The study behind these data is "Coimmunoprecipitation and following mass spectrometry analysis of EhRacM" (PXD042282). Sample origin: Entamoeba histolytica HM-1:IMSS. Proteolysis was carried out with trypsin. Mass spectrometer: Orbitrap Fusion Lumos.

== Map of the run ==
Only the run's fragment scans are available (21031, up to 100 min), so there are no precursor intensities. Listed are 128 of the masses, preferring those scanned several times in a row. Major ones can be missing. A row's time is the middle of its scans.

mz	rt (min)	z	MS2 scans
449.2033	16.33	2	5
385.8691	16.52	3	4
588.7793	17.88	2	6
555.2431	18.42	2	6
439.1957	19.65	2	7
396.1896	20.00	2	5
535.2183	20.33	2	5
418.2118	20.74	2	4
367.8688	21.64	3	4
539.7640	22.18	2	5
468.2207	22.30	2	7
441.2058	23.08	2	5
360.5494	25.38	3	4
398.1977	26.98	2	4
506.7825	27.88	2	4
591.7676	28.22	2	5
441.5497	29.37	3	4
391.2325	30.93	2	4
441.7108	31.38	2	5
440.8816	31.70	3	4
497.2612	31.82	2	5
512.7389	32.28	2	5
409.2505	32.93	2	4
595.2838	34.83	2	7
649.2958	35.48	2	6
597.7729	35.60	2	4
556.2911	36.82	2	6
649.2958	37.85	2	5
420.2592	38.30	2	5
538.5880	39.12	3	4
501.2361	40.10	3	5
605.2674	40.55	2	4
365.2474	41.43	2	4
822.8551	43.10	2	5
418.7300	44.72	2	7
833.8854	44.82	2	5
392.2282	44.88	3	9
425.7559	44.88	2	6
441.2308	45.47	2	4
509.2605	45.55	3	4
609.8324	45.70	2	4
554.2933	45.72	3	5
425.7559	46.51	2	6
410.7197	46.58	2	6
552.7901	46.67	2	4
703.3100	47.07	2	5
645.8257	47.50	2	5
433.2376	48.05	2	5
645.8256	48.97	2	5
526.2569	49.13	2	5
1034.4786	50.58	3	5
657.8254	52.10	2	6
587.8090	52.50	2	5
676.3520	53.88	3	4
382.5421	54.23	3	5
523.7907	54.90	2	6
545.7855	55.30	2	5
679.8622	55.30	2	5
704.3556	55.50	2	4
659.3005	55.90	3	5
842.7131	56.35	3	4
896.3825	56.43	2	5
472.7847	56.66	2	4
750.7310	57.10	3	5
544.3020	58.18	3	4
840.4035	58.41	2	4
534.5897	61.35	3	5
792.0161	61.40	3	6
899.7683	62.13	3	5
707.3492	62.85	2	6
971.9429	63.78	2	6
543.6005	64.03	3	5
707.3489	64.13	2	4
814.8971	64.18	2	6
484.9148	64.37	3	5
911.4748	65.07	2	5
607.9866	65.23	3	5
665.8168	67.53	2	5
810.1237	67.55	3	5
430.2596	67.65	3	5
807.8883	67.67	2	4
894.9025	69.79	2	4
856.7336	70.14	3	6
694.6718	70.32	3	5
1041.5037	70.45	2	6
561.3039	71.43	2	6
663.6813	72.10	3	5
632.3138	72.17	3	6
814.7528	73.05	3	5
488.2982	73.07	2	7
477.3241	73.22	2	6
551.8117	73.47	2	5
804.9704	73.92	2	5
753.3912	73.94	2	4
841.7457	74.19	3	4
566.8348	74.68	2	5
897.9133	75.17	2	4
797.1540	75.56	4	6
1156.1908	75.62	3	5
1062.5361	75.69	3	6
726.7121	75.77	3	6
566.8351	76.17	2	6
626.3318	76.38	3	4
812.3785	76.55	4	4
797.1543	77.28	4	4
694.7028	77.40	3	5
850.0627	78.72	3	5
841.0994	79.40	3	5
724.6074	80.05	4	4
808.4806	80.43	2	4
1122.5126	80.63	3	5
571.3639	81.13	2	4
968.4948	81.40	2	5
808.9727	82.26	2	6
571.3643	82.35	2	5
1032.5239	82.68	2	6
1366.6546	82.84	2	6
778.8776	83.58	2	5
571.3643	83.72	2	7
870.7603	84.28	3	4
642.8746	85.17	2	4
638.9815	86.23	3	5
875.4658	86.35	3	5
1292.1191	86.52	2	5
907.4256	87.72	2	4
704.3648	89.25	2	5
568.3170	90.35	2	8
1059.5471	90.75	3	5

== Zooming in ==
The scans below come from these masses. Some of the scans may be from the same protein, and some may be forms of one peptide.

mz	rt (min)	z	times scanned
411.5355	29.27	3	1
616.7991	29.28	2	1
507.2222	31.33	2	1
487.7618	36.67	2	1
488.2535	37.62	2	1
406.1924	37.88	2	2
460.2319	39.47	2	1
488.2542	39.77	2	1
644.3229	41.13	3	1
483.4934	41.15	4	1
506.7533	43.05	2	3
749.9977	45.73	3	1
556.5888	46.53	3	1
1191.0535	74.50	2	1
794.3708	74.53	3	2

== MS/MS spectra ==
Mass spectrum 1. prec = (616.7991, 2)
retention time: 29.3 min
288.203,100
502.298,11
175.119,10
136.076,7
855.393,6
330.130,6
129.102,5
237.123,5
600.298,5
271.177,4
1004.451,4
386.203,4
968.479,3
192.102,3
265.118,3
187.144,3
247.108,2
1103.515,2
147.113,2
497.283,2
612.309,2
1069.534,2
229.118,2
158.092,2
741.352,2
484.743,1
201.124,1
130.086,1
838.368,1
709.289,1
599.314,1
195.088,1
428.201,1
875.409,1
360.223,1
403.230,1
ID: YTINEDHNVK
Assignment confidence: very high
Source protein: Galactose/N-acetyl-D-galactosamine lectin heavy subunit 1 (hgl1, P32022)
Labelled peaks:
- y1-H2O, 129.102
- y1-NH3, 130.086
- imm(Y), 136.076
- y1, 147.113
- a2, 237.123
- b2-H2O, 247.108
- b2, 265.118
- y3, 360.223
- y7^2, 428.201
- y8^2, 484.743
- y4, 497.283
- y5, 612.309
- y6, 741.352
- y7-NH3, 838.368
- y7, 855.393
- y8, 968.479
- y9, 1069.534

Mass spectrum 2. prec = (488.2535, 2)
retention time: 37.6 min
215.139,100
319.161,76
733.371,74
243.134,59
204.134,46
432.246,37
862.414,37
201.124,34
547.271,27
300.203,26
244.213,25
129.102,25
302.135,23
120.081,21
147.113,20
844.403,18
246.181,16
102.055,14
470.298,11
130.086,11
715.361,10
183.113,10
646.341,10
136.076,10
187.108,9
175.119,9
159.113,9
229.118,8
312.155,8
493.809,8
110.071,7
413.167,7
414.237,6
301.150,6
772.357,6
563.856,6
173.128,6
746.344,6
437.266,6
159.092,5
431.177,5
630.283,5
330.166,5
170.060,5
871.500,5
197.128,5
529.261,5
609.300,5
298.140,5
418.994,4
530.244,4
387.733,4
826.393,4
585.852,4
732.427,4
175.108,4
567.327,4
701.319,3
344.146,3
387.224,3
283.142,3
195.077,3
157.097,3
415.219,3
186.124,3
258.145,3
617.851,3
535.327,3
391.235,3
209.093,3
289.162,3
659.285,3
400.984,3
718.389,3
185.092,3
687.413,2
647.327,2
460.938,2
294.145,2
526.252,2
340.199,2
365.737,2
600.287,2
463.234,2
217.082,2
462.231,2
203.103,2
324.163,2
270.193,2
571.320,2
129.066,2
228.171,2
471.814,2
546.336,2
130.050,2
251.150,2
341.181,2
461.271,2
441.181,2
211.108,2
ID: IESVDIN(deam)GK
Assignment confidence: very high
Source protein: Galactose/N-acetyl-D-galactosamine lectin heavy subunit 1 (hgl1, P32022) (or a close relative)
Labelled peaks:
- imm(E), 102.055
- y1-H2O, 129.102
- y1-NH3, 130.086
- y1, 147.113
- y2-H2O, 186.124
- y2-NH3, 187.108
- int. DI-CO, 201.124
- y2, 204.134
- a2, 215.139
- int. ES, 217.082
- int. DI, 229.118
- b2, 243.134
- y3-H2O, 301.150
- y3-NH3, 302.135
- b3-H2O, 312.155
- y3, 319.161
- b3, 330.166
- int. DIN(deam), 344.146
- y4-H2O, 414.237
- y4-NH3, 415.219
- int. ESVD, 431.177
- y4, 432.246
- b5-H2O, 526.252
- y5-H2O, 529.261
- y5-NH3, 530.244
- y5, 547.271
- y6, 646.341
- y7-H2O, 715.361
- y7, 733.371
- y8-H2O, 844.403
- y8, 862.414

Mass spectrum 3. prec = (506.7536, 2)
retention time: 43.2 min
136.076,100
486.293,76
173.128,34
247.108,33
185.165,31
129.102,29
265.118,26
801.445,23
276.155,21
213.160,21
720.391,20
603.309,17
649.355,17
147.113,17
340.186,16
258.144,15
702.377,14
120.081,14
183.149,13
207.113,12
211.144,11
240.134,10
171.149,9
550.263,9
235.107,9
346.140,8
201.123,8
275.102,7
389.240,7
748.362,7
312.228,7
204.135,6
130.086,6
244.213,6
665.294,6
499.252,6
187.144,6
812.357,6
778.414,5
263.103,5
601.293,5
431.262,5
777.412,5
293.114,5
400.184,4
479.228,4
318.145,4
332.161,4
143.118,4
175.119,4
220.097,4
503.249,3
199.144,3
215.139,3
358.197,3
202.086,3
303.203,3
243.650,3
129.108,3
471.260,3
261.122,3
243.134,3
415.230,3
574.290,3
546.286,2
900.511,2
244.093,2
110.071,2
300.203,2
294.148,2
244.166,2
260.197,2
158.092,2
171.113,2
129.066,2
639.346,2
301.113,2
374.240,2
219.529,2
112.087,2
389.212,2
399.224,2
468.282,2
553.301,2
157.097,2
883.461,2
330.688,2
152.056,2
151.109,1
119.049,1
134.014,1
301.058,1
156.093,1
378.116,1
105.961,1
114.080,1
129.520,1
ID: EYAYPIEK
Assignment confidence: very high
Source protein: Galactose/N-acetyl-D-galactosamine lectin heavy subunit 1 (hgl1, P32022) (or a close relative)
Labelled peaks:
- y1-H2O, 129.102
- y1-NH3, 130.086
- imm(Y), 136.076
- y1, 147.113
- int. PI-CO, 183.149
- int. YA-CO, 207.113
- int. PI, 211.144
- int. IE-CO, 215.139
- int. YA, 235.107
- int. IE, 243.134
- y4^2, 243.650
- y2-H2O, 258.144
- int. YP, 261.122
- a2, 265.118
- b2-H2O, 275.102
- y2, 276.155
- b2, 293.114
- int. AYP, 332.161
- int. PIE, 340.186
- b3-H2O, 346.140
- y3, 389.240
- y4-H2O, 468.282
- y4, 486.293
- int. YPIE, 503.249
- y5, 649.355
- y6-H2O, 702.377
- y6, 720.391
- y7, 883.461

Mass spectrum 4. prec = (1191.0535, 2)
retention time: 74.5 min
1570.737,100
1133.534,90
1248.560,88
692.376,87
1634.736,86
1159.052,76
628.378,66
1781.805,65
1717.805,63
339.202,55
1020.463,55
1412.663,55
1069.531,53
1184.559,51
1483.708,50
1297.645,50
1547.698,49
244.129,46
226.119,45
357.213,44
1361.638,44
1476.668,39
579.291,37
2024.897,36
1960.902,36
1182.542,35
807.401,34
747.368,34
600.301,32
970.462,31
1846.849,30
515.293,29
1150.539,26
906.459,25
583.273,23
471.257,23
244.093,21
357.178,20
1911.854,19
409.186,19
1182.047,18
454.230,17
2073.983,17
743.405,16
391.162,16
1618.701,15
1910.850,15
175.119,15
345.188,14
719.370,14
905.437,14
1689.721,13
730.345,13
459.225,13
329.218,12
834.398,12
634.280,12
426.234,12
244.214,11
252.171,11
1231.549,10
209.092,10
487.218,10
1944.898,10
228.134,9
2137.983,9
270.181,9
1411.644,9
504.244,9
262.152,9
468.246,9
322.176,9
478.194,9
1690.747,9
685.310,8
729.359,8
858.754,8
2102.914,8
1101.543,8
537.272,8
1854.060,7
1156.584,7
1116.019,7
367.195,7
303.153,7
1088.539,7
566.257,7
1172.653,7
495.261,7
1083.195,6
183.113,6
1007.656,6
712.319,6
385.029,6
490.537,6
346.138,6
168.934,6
ID: DKLNEFSADIDYYDLGIM(ox)SR
Assignment confidence: very high
Source protein: Galactose/N-acetyl-D-galactosamine lectin heavy subunit 1 (hgl1, P32022) (or a close relative)
Labelled peaks:
- y1, 175.119
- b2-H2O, 226.119
- int. LN, 228.134
- int. NE, 244.093
- b2, 244.129
- y2, 262.152
- a3, 329.218
- b3-H2O, 339.202
- y3-CH4SO, 345.188
- int. LNE, 357.178
- b3, 357.213
- int. NEF, 391.162
- y3, 409.186
- b4-NH3, 454.230
- b4, 471.257
- int. NEFS, 478.194
- int. LNEF, 504.244
- y5-CH4SO, 515.293
- y5, 579.291
- b5-NH3, 583.273
- b5, 600.301
- y6-CH4SO, 628.378
- y6, 692.376
- a6, 719.370
- b6-H2O, 729.359
- b6-NH3, 730.345
- y7-CH4SO, 743.405
- b6, 747.368
- y7, 807.401
- b7, 834.398
- b8, 905.437
- y8, 970.462
- b9, 1020.463
- y9-CH4SO, 1069.531
- b10, 1133.534
- precursor-CH4SO^2, 1159.052
- precursor-H2O^2, 1182.047
- precursor-NH3^2, 1182.542
- y10-CH4SO, 1184.559
- b11-NH3, 1231.549
- b11, 1248.560
- y11-CH4SO, 1297.645
- y11, 1361.638
- b12, 1411.644
- y12-CH4SO, 1412.663
- y12, 1476.668
- y13-CH4SO, 1483.708
- y13, 1547.698
- y14-CH4SO, 1570.737
- y14, 1634.736
- b14, 1689.721
- y15-CH4SO, 1717.805
- y15, 1781.805
- y16-CH4SO, 1846.849
- y16, 1910.850
- y16 13C, 1911.854
- y17-CH4SO, 1960.902
- y17, 2024.897
- y18-CH4SO, 2073.983
- b18-NH3, 2102.914
- y18, 2137.983

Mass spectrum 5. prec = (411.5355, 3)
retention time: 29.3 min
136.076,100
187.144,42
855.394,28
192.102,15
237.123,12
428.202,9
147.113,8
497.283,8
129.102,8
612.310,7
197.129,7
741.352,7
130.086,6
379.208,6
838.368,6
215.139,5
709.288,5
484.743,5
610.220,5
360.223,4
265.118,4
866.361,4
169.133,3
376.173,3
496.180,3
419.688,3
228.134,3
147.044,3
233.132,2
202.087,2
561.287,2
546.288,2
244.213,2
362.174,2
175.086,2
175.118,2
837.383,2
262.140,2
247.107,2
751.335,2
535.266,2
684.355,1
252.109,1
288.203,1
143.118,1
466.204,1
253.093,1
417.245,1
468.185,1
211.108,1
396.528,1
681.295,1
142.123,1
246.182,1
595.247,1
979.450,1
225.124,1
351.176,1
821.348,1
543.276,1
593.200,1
The same neutral mass as scan 1, at another charge and at about the same time. The peaks in common include that scan's y1, y3, y4, y5, y6, y7, y7^2 and y8^2.
ID: YTINEDHNVK
Assignment confidence: very high
Source protein: Galactose/N-acetyl-D-galactosamine lectin heavy subunit 1 (hgl1, P32022)
Labelled peaks:
- y1-H2O, 129.102
- y1-NH3, 130.086
- imm(Y), 136.076
- y1, 147.113
- int. TI-CO, 187.144
- int. TI-H2O, 197.129
- int. TI, 215.139
- int. IN, 228.134
- a2, 237.123
- y2, 246.182
- b2-H2O, 247.107
- int. HN, 252.109
- int. DH, 253.093
- b2, 265.118
- int. HNV, 351.176
- y3, 360.223
- y6-H2O^2, 362.174
- y7-NH3^2, 419.688
- y7^2, 428.202
- int. DHNV, 466.204
- y8^2, 484.743
- int. NEDH, 496.180
- y4, 497.283
- y9^2, 535.266
- y5, 612.310
- y6, 741.352
- y7-H2O, 837.383
- y7-NH3, 838.368
- y7, 855.394

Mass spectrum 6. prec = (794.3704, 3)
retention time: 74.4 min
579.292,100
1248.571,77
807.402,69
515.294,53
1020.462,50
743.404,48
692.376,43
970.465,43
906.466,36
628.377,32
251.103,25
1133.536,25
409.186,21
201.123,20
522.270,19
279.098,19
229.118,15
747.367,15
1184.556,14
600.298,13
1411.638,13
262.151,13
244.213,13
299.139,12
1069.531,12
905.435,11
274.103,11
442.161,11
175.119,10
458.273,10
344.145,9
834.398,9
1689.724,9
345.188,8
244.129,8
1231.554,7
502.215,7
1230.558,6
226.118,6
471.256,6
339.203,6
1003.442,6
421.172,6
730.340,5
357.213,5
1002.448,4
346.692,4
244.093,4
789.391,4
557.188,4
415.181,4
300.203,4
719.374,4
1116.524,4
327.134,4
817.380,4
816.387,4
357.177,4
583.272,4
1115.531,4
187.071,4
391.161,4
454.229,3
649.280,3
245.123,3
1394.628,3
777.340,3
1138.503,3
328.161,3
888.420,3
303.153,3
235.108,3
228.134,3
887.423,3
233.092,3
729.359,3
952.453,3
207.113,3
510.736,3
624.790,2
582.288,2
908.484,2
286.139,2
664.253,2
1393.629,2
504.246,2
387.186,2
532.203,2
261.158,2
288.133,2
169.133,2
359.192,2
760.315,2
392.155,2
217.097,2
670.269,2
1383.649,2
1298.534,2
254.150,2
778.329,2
Same neutral mass as scan 4, in a different charge state and at about the same time. Recurring here: that scan's b14, y1, y2, y3, y5, y6, y7 and y8.
ID: DKLNEFSADIDYYDLGIM(ox)SR
Assignment confidence: very high
Source protein: Galactose/N-acetyl-D-galactosamine lectin heavy subunit 1 (hgl1, P32022) (or a close relative)
Labelled peaks:
- y1, 175.119
- int. AD, 187.071
- int. DI-CO, 201.123
- int. FS-CO, 207.113
- int. FS-H2O, 217.097
- b2-H2O, 226.118
- int. LN, 228.134
- int. DI, 229.118
- int. FS, 235.108
- int. NE, 244.093
- b2, 244.129
- y2-NH3, 245.123
- int. DY-CO, 251.103
- y2, 262.151
- int. SAD, 274.103
- int. DY, 279.098
- int. DLG, 286.139
- int. YY-CO, 299.139
- int. YY, 327.134
- b3-H2O, 339.203
- int. DID, 344.145
- y3-CH4SO, 345.188
- y6^2, 346.692
- int. LNE, 357.177
- b3, 357.213
- int. SADI, 387.186
- int. NEF, 391.161
- y3-NH3, 392.155
- y3, 409.186
- int. ADID, 415.181
- int. FSAD, 421.172
- int. DYY, 442.161
- b4-NH3, 454.229
- y4-CH4SO, 458.273
- b4, 471.256
- int. LNEF, 504.246
- b9^2, 510.736
- y5-CH4SO, 515.294
- y4, 522.270
- int. DYYD, 557.188
- y5, 579.292
- b5-H2O, 582.288
- b5-NH3, 583.272
- b5, 600.298
- b11^2, 624.790
- y6-CH4SO, 628.377
- y6, 692.376
- a6, 719.374
- b6-H2O, 729.359
- b6-NH3, 730.340
- y7-CH4SO, 743.404
- b6, 747.367
- y7-H2O, 789.391
- y7, 807.402
- b7-H2O, 816.387
- b7-NH3, 817.380
- b7, 834.398
- b8-H2O, 887.423
- b8-H2O 13C, 888.420
- b8, 905.435
- y8-CH4SO, 906.466
- y8-H2O, 952.453
- y8, 970.465
- b9-H2O, 1002.448
- b9-NH3, 1003.442
- b9, 1020.462
- y9-CH4SO, 1069.531
- b10-H2O, 1115.531
- b10-NH3, 1116.524
- y10-CH4SO, 1184.556
- b11-H2O, 1230.558
- b11-NH3, 1231.554
- b11, 1248.571
- a12, 1383.649
- b12-H2O, 1393.629
- b12-H2O 13C, 1394.628
- b12, 1411.638
- b14, 1689.724

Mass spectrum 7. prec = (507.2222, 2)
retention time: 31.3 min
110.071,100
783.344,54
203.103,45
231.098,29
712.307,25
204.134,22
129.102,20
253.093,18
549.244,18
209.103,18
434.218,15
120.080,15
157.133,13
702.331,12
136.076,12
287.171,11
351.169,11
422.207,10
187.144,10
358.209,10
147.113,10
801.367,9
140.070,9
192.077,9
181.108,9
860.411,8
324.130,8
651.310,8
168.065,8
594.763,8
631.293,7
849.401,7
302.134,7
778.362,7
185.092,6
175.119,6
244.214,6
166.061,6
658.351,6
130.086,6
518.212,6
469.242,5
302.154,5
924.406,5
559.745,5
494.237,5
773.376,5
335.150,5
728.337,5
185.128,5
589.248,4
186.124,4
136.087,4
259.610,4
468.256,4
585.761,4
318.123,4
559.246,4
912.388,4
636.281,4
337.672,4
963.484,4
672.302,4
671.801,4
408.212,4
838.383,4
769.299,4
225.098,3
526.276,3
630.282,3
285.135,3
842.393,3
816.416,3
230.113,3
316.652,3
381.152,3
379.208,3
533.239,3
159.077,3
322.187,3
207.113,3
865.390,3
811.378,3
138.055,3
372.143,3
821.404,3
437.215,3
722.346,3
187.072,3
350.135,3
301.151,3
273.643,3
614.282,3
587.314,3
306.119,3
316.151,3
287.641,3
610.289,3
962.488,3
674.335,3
ID: TEAYDVC(cam)R
Assignment confidence: very high
Source protein: Galactose/N-acetyl-D-galactosamine lectin heavy subunit 1 (hgl1, P32022) (or a close relative)
Labelled peaks:
- imm(Y), 136.076
- y1, 175.119
- a2, 203.103
- b2, 231.098
- b3, 302.134
- y2-NH3, 318.123
- y2, 335.150
- int. AYD, 350.135
- y3, 434.218
- y4, 549.244
- y5, 712.307
- y6, 783.344
- y7, 912.388
Another precursor seems to contribute: IAHDHGALFHSDATQAM(ox)GK/4 at m/z 506.49, with y1 147.113, b2 185.128, y2 204.134, b3 322.187, y3 351.169, y4 422.207, b4 437.215, b6 631.293, y6 651.310, b7 702.331, y7 722.346, y9 924.406, b9 962.488

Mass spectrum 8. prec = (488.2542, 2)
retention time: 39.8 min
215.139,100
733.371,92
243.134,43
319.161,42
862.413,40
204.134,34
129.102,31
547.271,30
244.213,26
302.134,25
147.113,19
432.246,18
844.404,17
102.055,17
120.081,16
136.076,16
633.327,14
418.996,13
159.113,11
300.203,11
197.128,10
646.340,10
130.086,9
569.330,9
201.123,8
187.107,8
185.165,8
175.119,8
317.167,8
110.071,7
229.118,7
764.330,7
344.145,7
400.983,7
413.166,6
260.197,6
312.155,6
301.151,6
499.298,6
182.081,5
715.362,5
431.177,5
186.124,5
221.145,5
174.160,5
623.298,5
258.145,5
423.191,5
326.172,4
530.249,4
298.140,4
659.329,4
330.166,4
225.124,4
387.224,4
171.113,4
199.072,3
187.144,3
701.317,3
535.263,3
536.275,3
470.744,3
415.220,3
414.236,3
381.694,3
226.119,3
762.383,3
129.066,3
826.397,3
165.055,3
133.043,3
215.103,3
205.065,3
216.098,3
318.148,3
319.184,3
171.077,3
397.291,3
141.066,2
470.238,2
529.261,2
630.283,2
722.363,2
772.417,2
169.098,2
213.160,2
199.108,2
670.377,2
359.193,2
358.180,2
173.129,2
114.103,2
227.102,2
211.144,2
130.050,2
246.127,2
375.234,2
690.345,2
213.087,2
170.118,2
Same precursor as scan 2, but 2 min later. Shared peaks include scan 2's y1, y2, y3, y4, y5, y6, y7 and y8.
ID: IESVDIN(deam)GK
Assignment confidence: very high
Source protein: Galactose/N-acetyl-D-galactosamine lectin heavy subunit 1 (hgl1, P32022) (or a close relative)
Labelled peaks:
- imm(E), 102.055
- y1-H2O, 129.102
- y1-NH3, 130.086
- y1, 147.113
- y2-H2O, 186.124
- y2-NH3, 187.107
- int. DI-CO, 201.123
- y2, 204.134
- int. VD, 215.103
- a2, 215.139
- b2-H2O, 225.124
- int. DI, 229.118
- b2, 243.134
- y3-H2O, 301.151
- y3-NH3, 302.134
- b3-H2O, 312.155
- y3, 319.161
- b3, 330.166
- int. DIN(deam), 344.145
- y4-H2O, 414.236
- y4-NH3, 415.220
- int. ESVD, 431.177
- y4, 432.246
- y5-H2O, 529.261
- y5-NH3, 530.249
- y5, 547.271
- y6, 646.340
- y7-H2O, 715.362
- y7, 733.371
- y8-H2O, 844.404
- y8, 862.413

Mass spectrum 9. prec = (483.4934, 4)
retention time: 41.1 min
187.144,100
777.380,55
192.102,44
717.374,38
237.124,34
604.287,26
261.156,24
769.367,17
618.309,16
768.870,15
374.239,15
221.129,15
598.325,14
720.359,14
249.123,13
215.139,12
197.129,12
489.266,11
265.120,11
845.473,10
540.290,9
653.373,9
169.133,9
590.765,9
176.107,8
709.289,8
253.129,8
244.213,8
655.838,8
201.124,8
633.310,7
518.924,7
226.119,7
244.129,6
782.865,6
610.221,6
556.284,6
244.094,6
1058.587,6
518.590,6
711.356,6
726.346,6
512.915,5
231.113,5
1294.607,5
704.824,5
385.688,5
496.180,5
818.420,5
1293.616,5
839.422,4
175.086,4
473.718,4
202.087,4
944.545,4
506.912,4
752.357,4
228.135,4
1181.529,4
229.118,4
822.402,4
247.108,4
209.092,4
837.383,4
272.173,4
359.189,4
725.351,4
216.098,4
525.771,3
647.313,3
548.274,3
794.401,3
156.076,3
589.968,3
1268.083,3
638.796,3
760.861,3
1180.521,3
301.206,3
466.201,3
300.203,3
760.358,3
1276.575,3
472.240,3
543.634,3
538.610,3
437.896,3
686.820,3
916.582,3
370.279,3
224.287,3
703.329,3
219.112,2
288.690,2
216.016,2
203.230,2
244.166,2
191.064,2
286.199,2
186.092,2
Against scan 5, the neutral mass is about 698.36 Da heavier. Shared peaks include scan 5's b2. Moved by the same mass, divided by the ion's charge: that scan's y1 to 845.473 (y7 here), y2 to 944.545 (y8 here), y3 to 1058.587 (y9 here), y7^2 to 777.380 (y13^2 here).
ID: YTINEDHNVKVEDINK
Assignment confidence: very high
Source protein: Galactose/N-acetyl-D-galactosamine lectin heavy subunit 1 (hgl1, P32022)
Labelled peaks:
- a2, 237.124
- y2-NH3, 244.129
- b2-H2O, 247.108
- y2, 261.156
- b2, 265.120
- y6^2, 359.189
- y3, 374.239
- int. DHNV, 466.201
- y4-NH3, 472.240
- y4, 489.266
- int. NEDH, 496.180
- y13^3, 518.590
- y13^3 13C, 518.924
- y14^3, 556.284
- y15^3, 589.968
- y10^2, 598.325
- y5, 618.309
- y11^2, 655.838
- y12-H2O^2, 711.356
- y6, 717.374
- y12^2, 720.359
- y13-NH3^2, 768.870
- y13-NH3^2 13C, 769.367
- y13^2, 777.380
- y7, 845.473
- y8, 944.545
- y9, 1058.587

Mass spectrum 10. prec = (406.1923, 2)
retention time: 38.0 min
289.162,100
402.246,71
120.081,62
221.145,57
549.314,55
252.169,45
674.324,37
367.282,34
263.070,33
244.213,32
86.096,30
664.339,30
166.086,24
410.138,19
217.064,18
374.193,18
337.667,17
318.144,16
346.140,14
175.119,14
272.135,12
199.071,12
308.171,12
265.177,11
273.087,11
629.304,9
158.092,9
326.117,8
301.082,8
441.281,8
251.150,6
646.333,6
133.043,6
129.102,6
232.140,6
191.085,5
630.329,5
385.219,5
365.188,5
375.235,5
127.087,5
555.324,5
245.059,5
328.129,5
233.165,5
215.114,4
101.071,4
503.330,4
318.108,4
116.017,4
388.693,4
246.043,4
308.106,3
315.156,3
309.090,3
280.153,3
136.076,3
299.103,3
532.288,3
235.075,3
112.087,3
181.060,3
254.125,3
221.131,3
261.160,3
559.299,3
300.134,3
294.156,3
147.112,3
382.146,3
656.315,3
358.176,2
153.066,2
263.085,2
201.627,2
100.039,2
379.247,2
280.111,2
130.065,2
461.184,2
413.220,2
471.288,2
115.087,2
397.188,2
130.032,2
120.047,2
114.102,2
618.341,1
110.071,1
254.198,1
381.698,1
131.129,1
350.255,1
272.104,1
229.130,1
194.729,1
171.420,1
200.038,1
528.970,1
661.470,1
ID: M(ox)DFIGGR
Assignment confidence: very high
Source protein: Galactose/N-acetyl-D-galactosamine lectin heavy subunit 1 (hgl1, P32022) (or a close relative)
Labelled peaks:
- imm(L/I), 86.096
- imm(R-NH3), 112.087
- a1, 120.047
- imm(F), 120.081
- y1-NH3, 158.092
- y1, 175.119
- b2-CH4SO, 199.071
- y4^2, 201.627
- y2-NH3, 215.114
- y2, 232.140
- int. FI-CO, 233.165
- a2, 235.075
- b2-H2O, 245.059
- int. FI, 261.160
- b2, 263.070
- y3-NH3, 272.135
- y3, 289.162
- b3-CH4SO, 346.140
- precursor-CH4SO^2, 374.193
- a3, 382.146
- y4-NH3, 385.219
- precursor-H2O^2, 397.188
- y4, 402.246
- b3, 410.138
- y5-NH3, 532.288
- y5, 549.314
- y6-H2O, 646.333
- y6, 664.339

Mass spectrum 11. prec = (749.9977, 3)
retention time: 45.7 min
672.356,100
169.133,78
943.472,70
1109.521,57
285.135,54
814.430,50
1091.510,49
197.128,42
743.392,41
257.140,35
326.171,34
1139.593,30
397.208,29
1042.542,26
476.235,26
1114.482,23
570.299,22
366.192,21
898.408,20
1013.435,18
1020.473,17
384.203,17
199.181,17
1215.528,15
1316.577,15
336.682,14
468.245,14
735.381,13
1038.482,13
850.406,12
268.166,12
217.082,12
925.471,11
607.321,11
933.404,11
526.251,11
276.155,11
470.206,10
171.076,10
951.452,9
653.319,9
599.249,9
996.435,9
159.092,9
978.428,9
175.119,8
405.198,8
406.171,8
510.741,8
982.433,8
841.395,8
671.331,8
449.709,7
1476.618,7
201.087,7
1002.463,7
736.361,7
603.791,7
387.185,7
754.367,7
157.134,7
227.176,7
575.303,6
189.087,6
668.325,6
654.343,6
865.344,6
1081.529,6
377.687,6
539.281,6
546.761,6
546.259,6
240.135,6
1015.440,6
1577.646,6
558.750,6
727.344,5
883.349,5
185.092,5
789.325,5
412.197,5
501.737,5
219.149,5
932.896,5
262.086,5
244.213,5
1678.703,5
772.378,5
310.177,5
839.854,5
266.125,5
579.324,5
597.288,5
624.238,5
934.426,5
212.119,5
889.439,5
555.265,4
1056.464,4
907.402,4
ID: HFVWTTC(cam)TTTDGNKEC(cam)YK
Assignment confidence: very high
Source protein: Galactose/N-acetyl-D-galactosamine lectin heavy subunit 1 (hgl1, P32022)
Labelled peaks:
- imm(W), 159.092
- a2, 257.140
- b2, 285.135
- y2, 310.177
- b3-H2O, 366.192
- b6-H2O^2, 377.687
- b3, 384.203
- y7^2, 449.709
- y3, 470.206
- b9-H2O^2, 558.750
- y4, 599.249
- b5-H2O, 653.319
- b5, 671.331
- y5, 727.344
- b6-H2O, 754.367
- b6, 772.378
- y13^2, 789.325
- y14^2, 839.854
- y6, 841.395
- y7, 898.408
- y15^2, 932.896
- y15^2 13C, 933.404
- y16^2, 982.433
- y8, 1013.435
- b8-H2O, 1015.440
- y9, 1114.482
- y10, 1215.528
- y11, 1316.577
- y12, 1476.618
- y13, 1577.646
- y14, 1678.703
Another precursor seems to contribute: LLDQHQDTSAPVEAAPVAEEK/3 at m/z 750.04, with b2 227.176, y2 276.155, y3 405.198, y4 476.235, y5 575.303, b5 607.321, y6 672.356, b6 735.381, y7 743.392, y8 814.430, b7 850.406, y9 943.472, b8 951.452, b9 1038.482, y10 1042.542, b10 1109.521, y11 1139.593

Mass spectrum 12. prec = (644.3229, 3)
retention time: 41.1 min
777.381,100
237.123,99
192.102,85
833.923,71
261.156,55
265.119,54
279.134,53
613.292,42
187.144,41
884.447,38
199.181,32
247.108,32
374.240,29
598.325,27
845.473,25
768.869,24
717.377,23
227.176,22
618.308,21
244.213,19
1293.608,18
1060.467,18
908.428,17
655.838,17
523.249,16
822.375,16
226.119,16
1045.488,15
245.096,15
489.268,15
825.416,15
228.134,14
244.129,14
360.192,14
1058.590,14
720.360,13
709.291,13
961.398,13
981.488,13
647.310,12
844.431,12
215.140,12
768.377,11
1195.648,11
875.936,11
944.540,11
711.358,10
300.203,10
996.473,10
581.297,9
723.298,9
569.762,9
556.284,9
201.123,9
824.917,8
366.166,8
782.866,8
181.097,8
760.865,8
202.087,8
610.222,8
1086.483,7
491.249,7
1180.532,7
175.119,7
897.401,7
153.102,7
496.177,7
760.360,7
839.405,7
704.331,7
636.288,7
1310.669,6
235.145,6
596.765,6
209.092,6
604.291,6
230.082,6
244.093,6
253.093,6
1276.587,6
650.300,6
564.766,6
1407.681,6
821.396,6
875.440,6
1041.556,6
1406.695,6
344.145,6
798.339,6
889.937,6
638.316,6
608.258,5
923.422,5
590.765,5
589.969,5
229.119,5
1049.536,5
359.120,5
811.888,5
The same neutral mass as scan 9, at another charge and at about the same time. Recurring here: that scan's y8, y9, y10^2, y11^2, y12^2, y13^2, y14^3 and y15^3.
ID: YTINEDHNVKVEDINK
Assignment confidence: very high
Source protein: Galactose/N-acetyl-D-galactosamine lectin heavy subunit 1 (hgl1, P32022)
Labelled peaks:
- int. TI-CO, 187.144
- int. VE-CO, 201.123
- int. TI, 215.140
- int. IN, 228.134
- int. VE, 229.119
- a2, 237.123
- int. NE, 244.093
- y2-NH3, 244.129
- b2-H2O, 247.108
- int. DH, 253.093
- y2, 261.156
- b2, 265.119
- int. VED, 344.145
- int. NED, 359.120
- b3-H2O, 360.192
- y3, 374.240
- y4, 489.268
- int. NEDH, 496.177
- y14^3, 556.284
- y15^3, 589.969
- y10^2, 598.325
- y5, 618.308
- precursor-H2O^3, 638.316
- y11^2, 655.838
- y12-H2O^2, 711.358
- y6, 717.377
- y12^2, 720.360
- y13-H2O^2, 768.377
- y13-NH3^2, 768.869
- y13^2, 777.381
- y14-H2O^2, 824.917
- y14-NH3^2, 825.416
- y14^2, 833.923
- y7, 845.473
- y15-H2O^2, 875.440
- y15-NH3^2, 875.936
- y15^2, 884.447
- y8, 944.540
- y9-NH3, 1041.556
- y9, 1058.590
- b9, 1086.483
- y10, 1195.648
- y11, 1310.669

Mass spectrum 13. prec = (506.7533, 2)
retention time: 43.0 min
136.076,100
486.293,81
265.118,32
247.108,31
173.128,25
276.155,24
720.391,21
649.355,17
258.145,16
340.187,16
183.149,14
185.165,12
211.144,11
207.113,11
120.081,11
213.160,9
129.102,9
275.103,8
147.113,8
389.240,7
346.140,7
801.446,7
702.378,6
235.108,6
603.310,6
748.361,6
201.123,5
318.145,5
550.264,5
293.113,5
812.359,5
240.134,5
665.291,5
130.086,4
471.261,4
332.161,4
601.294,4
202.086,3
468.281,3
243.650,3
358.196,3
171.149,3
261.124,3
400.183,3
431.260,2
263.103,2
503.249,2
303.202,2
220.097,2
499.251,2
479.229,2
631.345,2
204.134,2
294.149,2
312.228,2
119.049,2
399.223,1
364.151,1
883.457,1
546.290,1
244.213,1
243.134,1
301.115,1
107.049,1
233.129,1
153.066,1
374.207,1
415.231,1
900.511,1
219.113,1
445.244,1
Same precursor as scan 3 and at about the same time. The peaks in common include that scan's y1, y2, y3, y4, y4^2, y5, y6 and y7.
ID: EYAYPIEK
Assignment confidence: very high
Source protein: Galactose/N-acetyl-D-galactosamine lectin heavy subunit 1 (hgl1, P32022) (or a close relative)
Labelled peaks:
- y1-H2O, 129.102
- y1-NH3, 130.086
- imm(Y), 136.076
- y1, 147.113
- int. PI-CO, 183.149
- int. YA-CO, 207.113
- int. PI, 211.144
- int. YP-CO, 233.129
- int. YA, 235.108
- int. IE, 243.134
- y4^2, 243.650
- y2-H2O, 258.145
- int. YP, 261.124
- a2, 265.118
- b2-H2O, 275.103
- y2, 276.155
- b2, 293.113
- int. AYP, 332.161
- int. PIE, 340.187
- b3-H2O, 346.140
- b3, 364.151
- int. YPI, 374.207
- y3, 389.240
- int. AYPI, 445.244
- y4-H2O, 468.281
- y4, 486.293
- int. YPIE, 503.249
- y5-H2O, 631.345
- y5, 649.355
- y6-H2O, 702.378
- y6, 720.391
- y7, 883.457

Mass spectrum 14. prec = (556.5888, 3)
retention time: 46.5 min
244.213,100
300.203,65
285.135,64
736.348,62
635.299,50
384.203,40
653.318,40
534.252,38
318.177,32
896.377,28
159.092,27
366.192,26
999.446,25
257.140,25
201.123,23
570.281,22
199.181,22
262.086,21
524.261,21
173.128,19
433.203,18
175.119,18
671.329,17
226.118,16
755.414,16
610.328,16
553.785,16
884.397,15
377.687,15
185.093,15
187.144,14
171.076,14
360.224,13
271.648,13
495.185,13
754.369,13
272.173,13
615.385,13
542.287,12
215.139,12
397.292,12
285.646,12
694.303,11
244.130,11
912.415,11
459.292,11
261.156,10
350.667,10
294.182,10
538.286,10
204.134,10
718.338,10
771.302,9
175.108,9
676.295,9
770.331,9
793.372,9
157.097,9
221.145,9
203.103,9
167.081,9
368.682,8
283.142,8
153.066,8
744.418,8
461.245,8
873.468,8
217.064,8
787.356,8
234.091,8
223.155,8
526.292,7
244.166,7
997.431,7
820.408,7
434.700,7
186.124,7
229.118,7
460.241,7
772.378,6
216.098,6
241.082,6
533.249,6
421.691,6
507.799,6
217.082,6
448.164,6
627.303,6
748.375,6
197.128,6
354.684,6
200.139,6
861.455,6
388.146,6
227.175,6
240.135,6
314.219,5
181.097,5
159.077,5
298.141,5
Compared with scan 11, this peptide measures about 580.23 Da lighter. Shared peaks include scan 11's b2, b3, b5 and b6. Shifted by that mass: that scan's y7 to 318.177 (y3 here), y8 to 433.203 (y4 here), y9 to 534.252 (y5 here), y10 to 635.299 (y6 here), y11 to 736.348 (y7 here).
ID: HFVWTTC(cam)TTTDGNK
Assignment confidence: very high
Source protein: Galactose/N-acetyl-D-galactosamine lectin heavy subunit 1 (hgl1, P32022)
Labelled peaks:
- imm(W), 159.092
- y2-NH3, 244.130
- a2, 257.140
- y2, 261.156
- b2, 285.135
- b4^2, 285.646
- y3, 318.177
- b3-H2O, 366.192
- y7^2, 368.682
- b6-H2O^2, 377.687
- b3, 384.203
- int. TDGN, 388.146
- y4, 433.203
- y5, 534.252
- a4, 542.287
- b4, 570.281
- y6, 635.299
- b5-H2O, 653.318
- b5, 671.329
- y7-H2O, 718.338
- y7, 736.348
- b6-H2O, 754.369
- b6, 772.378
- y8, 896.377
- y9, 997.431
Another precursor seems to contribute: KYGEDTVEEGVVGVGK/3 at m/z 555.95, with y2 204.134, y4 360.224, y5 459.292, y7 615.385, b6 694.303, b7 793.372, y9 873.468

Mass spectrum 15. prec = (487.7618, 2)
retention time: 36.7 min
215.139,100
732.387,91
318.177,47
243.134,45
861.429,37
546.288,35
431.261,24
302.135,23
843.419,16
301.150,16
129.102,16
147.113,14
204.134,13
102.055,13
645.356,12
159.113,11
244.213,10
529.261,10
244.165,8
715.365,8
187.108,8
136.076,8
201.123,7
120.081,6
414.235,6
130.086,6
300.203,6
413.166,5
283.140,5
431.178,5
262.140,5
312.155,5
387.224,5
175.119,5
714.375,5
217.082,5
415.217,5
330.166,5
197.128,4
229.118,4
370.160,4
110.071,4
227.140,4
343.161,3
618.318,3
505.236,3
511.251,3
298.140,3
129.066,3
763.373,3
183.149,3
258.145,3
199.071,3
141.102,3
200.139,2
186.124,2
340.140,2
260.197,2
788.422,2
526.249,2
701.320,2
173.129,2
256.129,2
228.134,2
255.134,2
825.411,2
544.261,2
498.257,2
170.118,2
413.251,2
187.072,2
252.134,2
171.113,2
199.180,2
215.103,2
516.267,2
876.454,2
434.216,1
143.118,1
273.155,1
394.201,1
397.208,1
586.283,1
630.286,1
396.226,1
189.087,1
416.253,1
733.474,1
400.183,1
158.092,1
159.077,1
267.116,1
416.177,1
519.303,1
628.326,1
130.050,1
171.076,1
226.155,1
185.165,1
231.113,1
Relative to scan 2, this peptide measures about 0.98 Da lighter. The peaks in common include that scan's b2, b3, y1 and y2. Shifted by that mass: that scan's y3 to 318.177, y4 to 431.261, y5 to 546.288, y6 to 645.356, y7 to 732.387.
ID: IESVDINGK
Assignment confidence: very high
Source protein: Galactose/N-acetyl-D-galactosamine lectin heavy subunit 1 (hgl1, P32022) (or a close relative)
Labelled peaks:
- imm(E), 102.055
- y1-H2O, 129.102
- y1-NH3, 130.086
- y1, 147.113
- y2-H2O, 186.124
- y2-NH3, 187.108
- int. ES-CO, 189.087
- int. ES-H2O, 199.071
- int. IN-CO, 200.139
- int. DI-CO, 201.123
- y2, 204.134
- int. VD, 215.103
- a2, 215.139
- int. ES, 217.082
- int. IN, 228.134
- int. DI, 229.118
- b2, 243.134
- y3-NH3, 301.150
- int. SVD, 302.135
- b3-H2O, 312.155
- y3, 318.177
- b3, 330.166
- int. DIN, 343.161
- int. DING, 400.183
- y4-H2O, 413.251
- y4-NH3, 414.235
- int. SVDI, 415.217
- int. ESVD, 431.178
- y4, 431.261
- a5, 516.267
- b5-H2O, 526.249
- y5-NH3, 529.261
- b5, 544.261
- y5, 546.288
- y6-NH3, 628.326
- y6, 645.356
- y7-H2O, 714.375
- y7-NH3, 715.365
- y7, 732.387
- y8-H2O, 843.419
- y8, 861.429
Another precursor seems to contribute: SVAVIGASDR/2 at m/z 487.77, with y1 175.119, b3 258.145, y5 505.236, y6 618.318, y8 788.422

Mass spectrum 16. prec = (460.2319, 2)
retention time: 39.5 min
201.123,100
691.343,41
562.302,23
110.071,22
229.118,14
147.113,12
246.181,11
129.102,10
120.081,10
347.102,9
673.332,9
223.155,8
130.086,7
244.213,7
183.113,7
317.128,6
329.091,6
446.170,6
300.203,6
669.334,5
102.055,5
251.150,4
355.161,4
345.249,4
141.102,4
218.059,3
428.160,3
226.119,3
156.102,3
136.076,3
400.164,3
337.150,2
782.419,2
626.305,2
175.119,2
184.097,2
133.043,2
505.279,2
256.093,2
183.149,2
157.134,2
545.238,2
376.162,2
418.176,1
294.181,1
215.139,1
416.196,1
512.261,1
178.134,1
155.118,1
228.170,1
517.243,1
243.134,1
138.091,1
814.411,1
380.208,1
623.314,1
ID: DLEGC(cam)VVK
Assignment confidence: very high
Source protein: a variant or close relative of Galactose/N-acetyl-D-galactosamine lectin heavy subunit 1 (hgl1, P32022)
Labelled peaks:
- imm(E), 102.055
- y1-H2O, 129.102
- y1-NH3, 130.086
- imm(C(cam)), 133.043
- y1, 147.113
- a2, 201.123
- int. LE-CO, 215.139
- int. GC(cam), 218.059
- y2-H2O, 228.170
- b2, 229.118
- int. LE, 243.134
- y2, 246.181
- int. GC(cam)V, 317.128
- int. EGC(cam)-H2O, 329.091
- y3, 345.249
- int. EGC(cam), 347.102
- int. GC(cam)VV, 416.196
- int. EGC(cam)V, 446.170
- y4, 505.279
- y5, 562.302
- y6-H2O, 673.332
- y6, 691.343
Another precursor seems to contribute: HIFNNFK/2 at m/z 460.24, with b2 251.150, y2 294.181, b4 512.261, b5 626.305, y5 669.334, y6 782.419

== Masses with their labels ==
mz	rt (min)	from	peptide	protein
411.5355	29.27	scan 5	YTINEDHNVK	hgl1
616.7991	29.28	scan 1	YTINEDHNVK	hgl1
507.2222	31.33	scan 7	TEAYDVC(cam)R	hgl1 (or a close relative)
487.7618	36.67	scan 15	IESVDINGK	hgl1 (or a close relative)
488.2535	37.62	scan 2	IESVDIN(deam)GK	hgl1 (or a close relative)
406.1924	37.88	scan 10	M(ox)DFIGGR	hgl1 (or a close relative)
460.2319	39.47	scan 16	DLEGC(cam)VVK	a variant or close relative of hgl1
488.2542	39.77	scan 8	IESVDIN(deam)GK	hgl1 (or a close relative)
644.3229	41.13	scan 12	YTINEDHNVKVEDINK	hgl1
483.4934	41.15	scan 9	YTINEDHNVKVEDINK	hgl1
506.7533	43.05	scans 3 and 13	EYAYPIEK	hgl1 (or a close relative)
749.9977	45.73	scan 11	HFVWTTC(cam)TTTDGNKEC(cam)YK	hgl1
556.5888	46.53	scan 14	HFVWTTC(cam)TTTDGNK	hgl1
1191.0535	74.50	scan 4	DKLNEFSADIDYYDLGIM(ox)SR	hgl1 (or a close relative)
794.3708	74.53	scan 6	DKLNEFSADIDYYDLGIM(ox)SR	hgl1 (or a close relative)

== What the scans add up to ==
- Scans 1, 2, 3, 4, 5, 6, 7, 8, 9, 10, 11, 12, 13, 14, 15 and 16: 10 peptides of Galactose/N-acetyl-D-galactosamine lectin heavy subunit 1 (hgl1, P32022) or of its close relatives.